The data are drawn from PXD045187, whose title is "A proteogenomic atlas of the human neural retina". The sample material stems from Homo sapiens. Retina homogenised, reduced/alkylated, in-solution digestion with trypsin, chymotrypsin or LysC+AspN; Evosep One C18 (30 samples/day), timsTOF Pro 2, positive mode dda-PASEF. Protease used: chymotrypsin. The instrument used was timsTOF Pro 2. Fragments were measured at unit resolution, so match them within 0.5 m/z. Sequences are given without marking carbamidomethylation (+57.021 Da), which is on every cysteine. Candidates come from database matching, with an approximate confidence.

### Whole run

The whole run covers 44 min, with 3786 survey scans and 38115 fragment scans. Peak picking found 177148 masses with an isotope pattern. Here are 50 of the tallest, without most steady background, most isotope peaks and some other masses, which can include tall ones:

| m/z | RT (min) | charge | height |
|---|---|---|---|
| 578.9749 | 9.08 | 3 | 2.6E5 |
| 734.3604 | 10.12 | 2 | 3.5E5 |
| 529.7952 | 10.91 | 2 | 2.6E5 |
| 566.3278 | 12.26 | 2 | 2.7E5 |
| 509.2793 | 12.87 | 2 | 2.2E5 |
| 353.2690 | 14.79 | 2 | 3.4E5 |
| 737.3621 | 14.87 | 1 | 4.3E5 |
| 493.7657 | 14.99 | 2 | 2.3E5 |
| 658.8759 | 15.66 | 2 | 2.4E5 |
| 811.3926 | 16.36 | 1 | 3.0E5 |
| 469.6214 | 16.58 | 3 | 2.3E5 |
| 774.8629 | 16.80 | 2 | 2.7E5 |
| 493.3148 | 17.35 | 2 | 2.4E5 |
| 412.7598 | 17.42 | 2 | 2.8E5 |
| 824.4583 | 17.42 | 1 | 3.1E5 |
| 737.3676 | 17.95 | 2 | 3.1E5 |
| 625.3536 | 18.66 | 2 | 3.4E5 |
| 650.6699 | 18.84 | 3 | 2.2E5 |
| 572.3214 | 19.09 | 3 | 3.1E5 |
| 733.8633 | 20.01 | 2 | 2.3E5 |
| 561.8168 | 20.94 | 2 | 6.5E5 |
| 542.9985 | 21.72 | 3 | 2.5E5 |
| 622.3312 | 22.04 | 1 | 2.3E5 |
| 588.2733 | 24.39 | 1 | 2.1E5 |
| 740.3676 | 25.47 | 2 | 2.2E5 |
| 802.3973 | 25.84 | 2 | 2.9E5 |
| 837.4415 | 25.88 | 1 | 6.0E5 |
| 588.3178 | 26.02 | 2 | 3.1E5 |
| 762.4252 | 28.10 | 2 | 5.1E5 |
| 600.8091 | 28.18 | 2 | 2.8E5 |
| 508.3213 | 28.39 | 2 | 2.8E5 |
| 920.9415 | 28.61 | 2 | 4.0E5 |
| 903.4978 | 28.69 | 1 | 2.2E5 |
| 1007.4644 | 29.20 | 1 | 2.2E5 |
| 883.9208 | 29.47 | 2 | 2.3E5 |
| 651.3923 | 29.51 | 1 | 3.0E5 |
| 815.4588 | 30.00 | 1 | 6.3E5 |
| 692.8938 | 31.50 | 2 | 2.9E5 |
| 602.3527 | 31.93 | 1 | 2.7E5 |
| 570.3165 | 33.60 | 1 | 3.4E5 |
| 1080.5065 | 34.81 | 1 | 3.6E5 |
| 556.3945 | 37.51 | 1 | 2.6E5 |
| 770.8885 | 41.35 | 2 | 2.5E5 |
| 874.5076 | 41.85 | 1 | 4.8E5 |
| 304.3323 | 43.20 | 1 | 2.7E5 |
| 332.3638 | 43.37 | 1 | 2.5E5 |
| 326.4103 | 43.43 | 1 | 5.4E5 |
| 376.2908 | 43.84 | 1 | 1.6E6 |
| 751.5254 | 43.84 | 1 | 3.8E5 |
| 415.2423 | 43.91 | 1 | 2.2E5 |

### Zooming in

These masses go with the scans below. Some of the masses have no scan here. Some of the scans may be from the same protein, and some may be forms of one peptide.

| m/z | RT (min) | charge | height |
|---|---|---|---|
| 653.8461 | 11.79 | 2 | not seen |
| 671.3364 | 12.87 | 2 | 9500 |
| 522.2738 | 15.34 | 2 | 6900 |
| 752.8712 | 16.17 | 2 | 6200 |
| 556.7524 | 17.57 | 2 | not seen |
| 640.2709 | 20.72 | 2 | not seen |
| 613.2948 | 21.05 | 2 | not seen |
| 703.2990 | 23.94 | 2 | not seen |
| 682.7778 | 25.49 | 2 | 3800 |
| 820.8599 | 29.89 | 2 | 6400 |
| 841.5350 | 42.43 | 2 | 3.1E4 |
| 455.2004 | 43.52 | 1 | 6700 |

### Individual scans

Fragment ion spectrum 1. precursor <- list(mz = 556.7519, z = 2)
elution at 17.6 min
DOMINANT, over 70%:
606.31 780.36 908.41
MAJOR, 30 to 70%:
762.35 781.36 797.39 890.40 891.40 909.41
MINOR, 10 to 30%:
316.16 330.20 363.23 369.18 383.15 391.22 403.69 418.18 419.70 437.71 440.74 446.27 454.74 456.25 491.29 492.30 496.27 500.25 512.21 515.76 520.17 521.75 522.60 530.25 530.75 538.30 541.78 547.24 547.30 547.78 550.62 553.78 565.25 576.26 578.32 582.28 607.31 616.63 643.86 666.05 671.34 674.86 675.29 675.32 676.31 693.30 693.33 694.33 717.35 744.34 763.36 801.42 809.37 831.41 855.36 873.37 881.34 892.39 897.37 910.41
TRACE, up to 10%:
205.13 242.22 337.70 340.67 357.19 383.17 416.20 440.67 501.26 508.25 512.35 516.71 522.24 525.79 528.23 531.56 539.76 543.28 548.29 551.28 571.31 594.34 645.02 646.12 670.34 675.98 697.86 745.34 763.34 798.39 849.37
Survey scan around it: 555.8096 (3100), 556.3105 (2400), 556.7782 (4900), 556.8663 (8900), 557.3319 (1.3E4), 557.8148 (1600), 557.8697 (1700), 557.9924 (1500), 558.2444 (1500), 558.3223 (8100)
Top candidate: SKFQDSSQW (confident)
From: Retinoschisin (RS1, O15537)
Assignments:
y1: 205.13
y2-NH3: 316.16
b3: 363.23
b4: 491.29
prec-H2O^2: 547.78
b5: 606.31
b5 M+1: 607.31
b6-H2O: 675.32
b6: 693.33
b6 M+1: 694.33
b7-H2O: 762.35
b7: 780.36
b7 M+1: 781.36
b8-H2O: 890.40
y7: 897.37
b8: 908.41
b8 M+1: 909.41

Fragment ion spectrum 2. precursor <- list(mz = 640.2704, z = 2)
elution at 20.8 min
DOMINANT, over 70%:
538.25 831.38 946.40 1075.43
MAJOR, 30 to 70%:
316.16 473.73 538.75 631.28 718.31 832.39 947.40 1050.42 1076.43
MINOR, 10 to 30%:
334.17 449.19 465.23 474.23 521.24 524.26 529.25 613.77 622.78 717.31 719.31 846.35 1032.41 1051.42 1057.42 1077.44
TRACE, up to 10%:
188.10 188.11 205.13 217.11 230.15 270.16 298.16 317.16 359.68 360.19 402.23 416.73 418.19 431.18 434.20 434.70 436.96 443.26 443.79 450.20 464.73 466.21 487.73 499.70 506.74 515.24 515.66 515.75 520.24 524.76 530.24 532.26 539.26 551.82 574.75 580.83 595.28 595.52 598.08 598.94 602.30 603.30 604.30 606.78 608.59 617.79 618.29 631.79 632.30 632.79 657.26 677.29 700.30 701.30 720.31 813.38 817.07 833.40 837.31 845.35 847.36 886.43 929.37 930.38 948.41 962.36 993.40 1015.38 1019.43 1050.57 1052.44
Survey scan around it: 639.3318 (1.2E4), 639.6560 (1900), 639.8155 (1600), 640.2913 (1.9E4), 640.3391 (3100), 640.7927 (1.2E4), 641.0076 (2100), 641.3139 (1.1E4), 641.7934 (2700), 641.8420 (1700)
Top candidate: TQGRCDIDEW (confident)
From: Retinoschisin (RS1, O15537)
Assignments:
y1: 205.13
b2: 230.15
b3-NH3: 270.16
y2-H2O: 316.16
y2: 334.17
b6^2: 359.68
y3-H2O: 431.18
b4: 443.26
y3: 449.19
b8^2: 473.73
b9^2: 538.25
b5: 603.30
prec-H2O^2: 631.28
y5: 677.29
b6-H2O: 700.30
b6: 718.31
b6 M+1: 719.31
b7-H2O: 813.38
b7: 831.38
b7 M+1: 832.39
y6: 837.31
b8-NH3: 929.37
b8-NH3 M+1: 930.38
b8: 946.40
b8 M+1: 947.40
y7: 993.40
y8-H2O: 1032.41
y8: 1050.42
b9-H2O: 1057.42
b9: 1075.43
b9 M+1: 1076.43

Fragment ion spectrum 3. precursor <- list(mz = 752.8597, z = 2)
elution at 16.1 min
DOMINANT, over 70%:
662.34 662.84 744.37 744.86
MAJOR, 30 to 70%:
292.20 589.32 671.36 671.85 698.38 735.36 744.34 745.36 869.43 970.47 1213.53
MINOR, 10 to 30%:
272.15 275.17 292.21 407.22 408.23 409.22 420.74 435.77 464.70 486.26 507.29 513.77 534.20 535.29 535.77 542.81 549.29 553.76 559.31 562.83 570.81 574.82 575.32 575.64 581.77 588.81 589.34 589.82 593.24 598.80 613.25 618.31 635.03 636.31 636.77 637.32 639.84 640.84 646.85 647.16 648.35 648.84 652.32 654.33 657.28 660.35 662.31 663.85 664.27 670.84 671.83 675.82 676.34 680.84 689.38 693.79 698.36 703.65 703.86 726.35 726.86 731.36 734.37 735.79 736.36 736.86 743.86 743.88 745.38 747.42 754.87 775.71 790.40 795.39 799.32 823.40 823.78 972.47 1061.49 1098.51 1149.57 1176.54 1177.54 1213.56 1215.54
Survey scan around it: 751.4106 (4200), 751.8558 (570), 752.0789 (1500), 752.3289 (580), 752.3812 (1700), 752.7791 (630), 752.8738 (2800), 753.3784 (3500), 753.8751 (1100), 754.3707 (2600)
Top candidate: YKDQTGNNRVFY (confident)
From: Retinoschisin (RS1, O15537)
Assignments:
b2-NH3: 275.17
b2: 292.20
b3: 407.22
a4: 507.29
b4: 535.29
b5-H2O: 618.31
b5: 636.31
b11^2 or y11-H2O^2: 662.34
y11^2: 671.36
b6-NH3: 676.34
y5: 698.38
prec-H2O^2: 744.34
y6-NH3: 795.39
y7: 869.43
y8: 970.47
y9: 1098.51
b10: 1176.54
y10: 1213.53

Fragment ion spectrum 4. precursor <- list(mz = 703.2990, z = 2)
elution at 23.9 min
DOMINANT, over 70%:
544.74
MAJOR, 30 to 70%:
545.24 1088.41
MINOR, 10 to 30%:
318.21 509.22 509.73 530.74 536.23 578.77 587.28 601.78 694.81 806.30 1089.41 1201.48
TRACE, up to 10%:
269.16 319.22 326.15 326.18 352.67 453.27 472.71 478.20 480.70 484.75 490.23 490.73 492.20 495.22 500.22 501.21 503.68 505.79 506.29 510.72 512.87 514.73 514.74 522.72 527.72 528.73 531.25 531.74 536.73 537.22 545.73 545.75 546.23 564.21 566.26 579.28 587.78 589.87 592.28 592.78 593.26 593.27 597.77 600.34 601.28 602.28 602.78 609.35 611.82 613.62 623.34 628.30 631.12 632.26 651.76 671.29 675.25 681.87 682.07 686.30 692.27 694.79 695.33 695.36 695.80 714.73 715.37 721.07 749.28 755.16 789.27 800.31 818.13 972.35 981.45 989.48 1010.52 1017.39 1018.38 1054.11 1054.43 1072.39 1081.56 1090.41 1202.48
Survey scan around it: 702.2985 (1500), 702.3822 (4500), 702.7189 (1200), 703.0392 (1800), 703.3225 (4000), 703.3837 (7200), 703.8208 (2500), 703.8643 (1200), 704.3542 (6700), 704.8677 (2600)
Top candidate: KCDCQGGPNALW (confident)
From: Retinoschisin (RS1, O15537)
Assignments:
y2: 318.21
b9^2: 509.22
a4: 536.23
b10^2: 544.74
b4: 564.21
y5: 600.34
b5-NH3: 675.25
b5: 692.27
b6: 749.28
b7-NH3: 789.27
b7: 806.30
b9: 1017.39
b9 M+1: 1018.38
b10: 1088.41
b10 M+1: 1089.41
b11: 1201.48
b11 M+1: 1202.48

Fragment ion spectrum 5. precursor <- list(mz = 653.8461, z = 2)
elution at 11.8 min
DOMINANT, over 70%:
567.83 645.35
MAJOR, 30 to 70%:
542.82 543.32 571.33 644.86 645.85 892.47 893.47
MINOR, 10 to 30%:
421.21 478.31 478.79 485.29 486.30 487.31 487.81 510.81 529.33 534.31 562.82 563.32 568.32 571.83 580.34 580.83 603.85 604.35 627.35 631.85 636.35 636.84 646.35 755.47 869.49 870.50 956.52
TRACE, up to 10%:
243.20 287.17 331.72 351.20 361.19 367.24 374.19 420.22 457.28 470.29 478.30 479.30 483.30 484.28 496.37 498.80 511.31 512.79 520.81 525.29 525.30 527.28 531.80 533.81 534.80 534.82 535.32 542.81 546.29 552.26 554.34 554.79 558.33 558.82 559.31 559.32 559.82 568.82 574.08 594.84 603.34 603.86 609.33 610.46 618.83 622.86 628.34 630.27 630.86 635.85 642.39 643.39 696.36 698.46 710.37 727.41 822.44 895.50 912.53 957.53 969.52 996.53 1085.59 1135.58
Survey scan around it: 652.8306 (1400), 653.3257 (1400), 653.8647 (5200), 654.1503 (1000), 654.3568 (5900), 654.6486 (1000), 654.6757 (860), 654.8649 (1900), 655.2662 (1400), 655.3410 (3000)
Top candidate: TANKARLNSQGF (confident)
From: Retinoschisin (RS1, O15537)
Assignments:
b3: 287.17
y3: 351.20
y4-H2O: 420.22
y4-NH3: 421.21
y9^2: 510.81
b10^2: 542.82
y5: 552.26
y10^2: 567.83
b11^2: 571.33
b6: 642.39
prec-H2O^2: 644.86
b7: 755.47
b8: 869.49
y8: 892.47
y8 M+1: 893.47
b9: 956.52
b9 M+1: 957.53

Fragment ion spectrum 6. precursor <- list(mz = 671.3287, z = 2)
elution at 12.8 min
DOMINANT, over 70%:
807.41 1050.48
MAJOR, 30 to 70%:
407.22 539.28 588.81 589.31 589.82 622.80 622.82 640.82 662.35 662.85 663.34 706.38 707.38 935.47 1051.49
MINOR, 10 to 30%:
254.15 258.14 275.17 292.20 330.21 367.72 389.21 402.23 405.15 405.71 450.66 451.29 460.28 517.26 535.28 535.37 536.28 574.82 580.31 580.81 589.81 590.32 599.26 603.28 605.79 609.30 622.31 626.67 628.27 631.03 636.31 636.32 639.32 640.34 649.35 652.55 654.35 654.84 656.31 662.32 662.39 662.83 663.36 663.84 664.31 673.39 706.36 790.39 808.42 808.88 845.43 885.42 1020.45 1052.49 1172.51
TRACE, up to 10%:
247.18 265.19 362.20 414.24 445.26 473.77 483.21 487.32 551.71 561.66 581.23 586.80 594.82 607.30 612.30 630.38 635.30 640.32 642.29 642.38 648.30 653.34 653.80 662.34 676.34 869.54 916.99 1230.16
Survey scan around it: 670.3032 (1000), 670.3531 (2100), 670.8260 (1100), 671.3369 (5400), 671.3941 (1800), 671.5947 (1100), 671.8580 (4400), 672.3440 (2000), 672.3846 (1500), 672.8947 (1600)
Against scan 3, the neutral mass is about 163.06 Da lighter. Recurring here: scan 3's b2, b3 and b5. Shifted by that mass: scan 3's y7 to 706.38 (y6 here), y8 to 807.41 (y7 here), y9 to 935.47 (y8 here), y10 to 1050.48 (y9 here).
Top candidate: YKDQTGNNRVF (confident)
From: Retinoschisin (RS1, O15537)
Assignments:
y2-H2O: 247.18
y2: 265.19
b2-NH3: 275.17
b2: 292.20
b3-H2O: 389.21
b3: 407.22
b4-H2O or y4-H2O: 517.26
b4 or y4: 535.28
b9^2: 539.28
b10^2: 588.81
b5: 636.32
y5: 649.35
prec-H2O^2: 662.35
b6-NH3: 676.34
y6: 706.38
b7-NH3 or y7-NH3: 790.39
y7: 807.41
y7 M+1: 808.42
y8: 935.47
y9: 1050.48
y9 M+1: 1051.49

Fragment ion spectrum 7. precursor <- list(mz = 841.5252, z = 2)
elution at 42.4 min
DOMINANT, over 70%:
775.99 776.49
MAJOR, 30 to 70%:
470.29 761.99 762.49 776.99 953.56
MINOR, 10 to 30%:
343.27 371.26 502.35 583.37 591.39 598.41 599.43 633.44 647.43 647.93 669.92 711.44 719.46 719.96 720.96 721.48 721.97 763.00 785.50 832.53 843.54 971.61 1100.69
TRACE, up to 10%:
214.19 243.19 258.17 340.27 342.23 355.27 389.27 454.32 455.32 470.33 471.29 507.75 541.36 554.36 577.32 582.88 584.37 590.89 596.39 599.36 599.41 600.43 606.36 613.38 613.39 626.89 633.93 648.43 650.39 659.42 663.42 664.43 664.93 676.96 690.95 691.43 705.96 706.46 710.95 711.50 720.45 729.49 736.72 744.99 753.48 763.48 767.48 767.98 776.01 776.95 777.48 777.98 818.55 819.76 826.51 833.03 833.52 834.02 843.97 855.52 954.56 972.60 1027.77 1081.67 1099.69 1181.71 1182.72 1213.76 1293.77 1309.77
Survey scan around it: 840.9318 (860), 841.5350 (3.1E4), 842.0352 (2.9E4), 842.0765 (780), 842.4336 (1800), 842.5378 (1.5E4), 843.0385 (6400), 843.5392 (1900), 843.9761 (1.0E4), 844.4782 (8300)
Top candidate: LQIDLKEIKVISGIL (confident)
From: Retinoschisin (RS1, O15537)
Assignments:
a2: 214.19
b3: 355.27
y4-H2O: 371.26
y4: 389.27
b4: 470.29
y5: 502.35
b9^2 or y10-H2O^2: 541.36
b5: 583.37
b10^2: 590.89
b11^2: 647.43
y12^2: 664.43
b6: 711.44
b13^2: 719.46
y7: 729.49
b14^2 or y14-H2O^2: 775.99
prec-H2O^2: 832.53
b8: 953.56
y9: 971.61
y9 M+1: 972.60
y10: 1099.69
b11: 1293.77
y12-H2O: 1309.77

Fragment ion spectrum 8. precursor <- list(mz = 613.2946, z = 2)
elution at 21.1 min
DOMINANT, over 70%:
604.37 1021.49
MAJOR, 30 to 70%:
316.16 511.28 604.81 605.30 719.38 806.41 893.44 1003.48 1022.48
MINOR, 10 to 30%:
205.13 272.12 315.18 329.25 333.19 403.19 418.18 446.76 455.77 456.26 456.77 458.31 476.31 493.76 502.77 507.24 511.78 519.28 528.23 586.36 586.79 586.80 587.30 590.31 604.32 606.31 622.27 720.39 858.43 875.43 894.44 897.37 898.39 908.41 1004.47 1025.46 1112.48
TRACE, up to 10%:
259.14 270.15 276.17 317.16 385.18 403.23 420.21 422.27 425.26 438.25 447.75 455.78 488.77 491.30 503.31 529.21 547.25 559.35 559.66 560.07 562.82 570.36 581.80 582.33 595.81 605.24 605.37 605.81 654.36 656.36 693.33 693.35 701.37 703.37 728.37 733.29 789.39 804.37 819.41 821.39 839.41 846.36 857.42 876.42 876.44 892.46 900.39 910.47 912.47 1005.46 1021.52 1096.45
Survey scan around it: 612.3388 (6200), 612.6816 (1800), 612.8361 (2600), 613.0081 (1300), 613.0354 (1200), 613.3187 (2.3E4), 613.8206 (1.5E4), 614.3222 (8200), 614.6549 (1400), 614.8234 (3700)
Against scan 1, this peptide measures about 113.09 Da heavier. Recurring here: scan 1's y1 and y7. Shifted by that mass: scan 1's b3 to 476.31 (b4 here), b5 to 719.38 (b6 here), b6 to 806.41 (b7 here), b7 to 893.44 (b8 here), b8 to 1021.49 (b9 here).
Top candidate: LSKFQDSSQW (confident)
From: Retinoschisin (RS1, O15537)
Assignments:
y1: 205.13
y2-H2O: 315.18
y2-NH3: 316.16
b3: 329.25
y2: 333.19
y3-NH3: 403.19
y3: 420.21
b4-H2O: 458.31
b4: 476.31
y4: 507.24
b9^2: 511.28
b5-H2O: 586.36
b5-NH3: 587.30
y5: 622.27
b6-H2O: 701.37
b6: 719.38
b6 M+1: 720.39
y6-NH3: 733.29
b7-NH3: 789.39
b7: 806.41
b8-H2O: 875.43
b8: 893.44
b8 M+1: 894.44
y7: 897.37
b9-H2O: 1003.48
b9: 1021.49
y8: 1025.46
y9: 1112.48

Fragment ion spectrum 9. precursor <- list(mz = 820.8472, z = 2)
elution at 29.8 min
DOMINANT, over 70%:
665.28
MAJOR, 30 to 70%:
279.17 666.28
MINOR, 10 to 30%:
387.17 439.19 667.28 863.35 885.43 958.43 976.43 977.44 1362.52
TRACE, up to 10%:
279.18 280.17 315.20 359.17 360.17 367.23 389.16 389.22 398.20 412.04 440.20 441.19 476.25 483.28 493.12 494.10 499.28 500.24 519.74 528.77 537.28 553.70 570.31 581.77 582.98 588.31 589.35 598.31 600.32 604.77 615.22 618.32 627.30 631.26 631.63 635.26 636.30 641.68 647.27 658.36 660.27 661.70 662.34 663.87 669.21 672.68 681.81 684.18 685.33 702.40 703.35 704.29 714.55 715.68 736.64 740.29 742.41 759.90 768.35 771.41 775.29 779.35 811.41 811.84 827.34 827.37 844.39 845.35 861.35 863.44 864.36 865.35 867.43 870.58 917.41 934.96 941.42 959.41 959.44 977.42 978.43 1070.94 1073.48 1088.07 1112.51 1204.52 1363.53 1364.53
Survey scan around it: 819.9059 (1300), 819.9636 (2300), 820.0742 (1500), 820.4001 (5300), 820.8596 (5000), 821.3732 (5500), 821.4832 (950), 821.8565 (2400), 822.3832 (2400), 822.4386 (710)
Top candidate: SAGATSLDCIPECPY (confident)
From: Retinoschisin (RS1, O15537)
Assignments:
y2: 279.17
y3: 439.19
b7-H2O: 570.31
b7: 588.31
y5-H2O: 647.27
y5: 665.28
y5 M+1: 666.28
b8-H2O: 685.33
b8: 703.35
b8 M+1: 704.29
b9-H2O: 845.35
b9: 863.35
b10-H2O: 958.43
b10-H2O M+1: 959.41
b10: 976.43
b10 M+1: 977.42
b11: 1073.48
b13: 1362.52
b13 M+1: 1363.53

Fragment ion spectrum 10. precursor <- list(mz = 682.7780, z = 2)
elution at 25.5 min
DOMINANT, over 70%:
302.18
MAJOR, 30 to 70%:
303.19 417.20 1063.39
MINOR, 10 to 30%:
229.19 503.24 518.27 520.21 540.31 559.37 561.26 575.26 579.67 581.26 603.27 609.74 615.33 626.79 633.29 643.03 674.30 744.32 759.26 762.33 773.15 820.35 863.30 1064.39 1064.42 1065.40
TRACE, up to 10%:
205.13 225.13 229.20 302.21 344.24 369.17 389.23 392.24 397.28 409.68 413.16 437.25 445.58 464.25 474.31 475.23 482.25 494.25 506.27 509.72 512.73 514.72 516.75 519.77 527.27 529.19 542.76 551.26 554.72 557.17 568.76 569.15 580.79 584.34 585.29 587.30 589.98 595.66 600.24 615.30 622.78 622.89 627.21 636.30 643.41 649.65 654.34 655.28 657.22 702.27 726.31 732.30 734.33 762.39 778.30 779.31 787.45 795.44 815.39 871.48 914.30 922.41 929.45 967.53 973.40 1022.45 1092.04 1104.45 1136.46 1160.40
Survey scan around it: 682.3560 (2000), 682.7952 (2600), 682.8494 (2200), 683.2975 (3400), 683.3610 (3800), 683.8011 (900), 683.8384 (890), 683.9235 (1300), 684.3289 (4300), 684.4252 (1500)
Top candidate: LSSTEDEGEDPW (confident)
From: Retinoschisin (RS1, O15537)
Assignments:
y1: 205.13
y2: 302.18
b4: 389.23
y3: 417.20
b5: 518.27
y5-H2O: 585.29
y5: 603.27
b6-H2O: 615.33
b6: 633.29
y6: 732.30
a7: 734.33
b7-H2O: 744.32
b7: 762.33
b10: 1063.39
b10 M+1: 1064.39
b11: 1160.40

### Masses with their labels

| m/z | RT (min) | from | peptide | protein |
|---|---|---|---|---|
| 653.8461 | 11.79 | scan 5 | TANKARLNSQGF | RS1 |
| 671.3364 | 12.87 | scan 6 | YKDQTGNNRVF | RS1 |
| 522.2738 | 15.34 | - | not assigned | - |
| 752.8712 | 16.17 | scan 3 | YKDQTGNNRVFY | RS1 |
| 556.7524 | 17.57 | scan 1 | SKFQDSSQW | RS1 |
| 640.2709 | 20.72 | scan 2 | TQGRCDIDEW | RS1 |
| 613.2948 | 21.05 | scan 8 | LSKFQDSSQW | RS1 |
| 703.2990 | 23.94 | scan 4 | KCDCQGGPNALW | RS1 |
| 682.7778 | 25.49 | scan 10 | LSSTEDEGEDPW | RS1 |
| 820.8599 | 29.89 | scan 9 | SAGATSLDCIPECPY | RS1 |
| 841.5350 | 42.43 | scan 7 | LQIDLKEIKVISGIL | RS1 |
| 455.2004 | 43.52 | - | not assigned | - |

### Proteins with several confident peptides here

- Scans 1, 2, 3, 4, 5, 6, 7, 8, 9 and 10: 10 peptides of Retinoschisin (RS1, O15537). These scans cover residues 22-33, 39-65, 97-108, 113-147 and 166-177 of its 224 residues.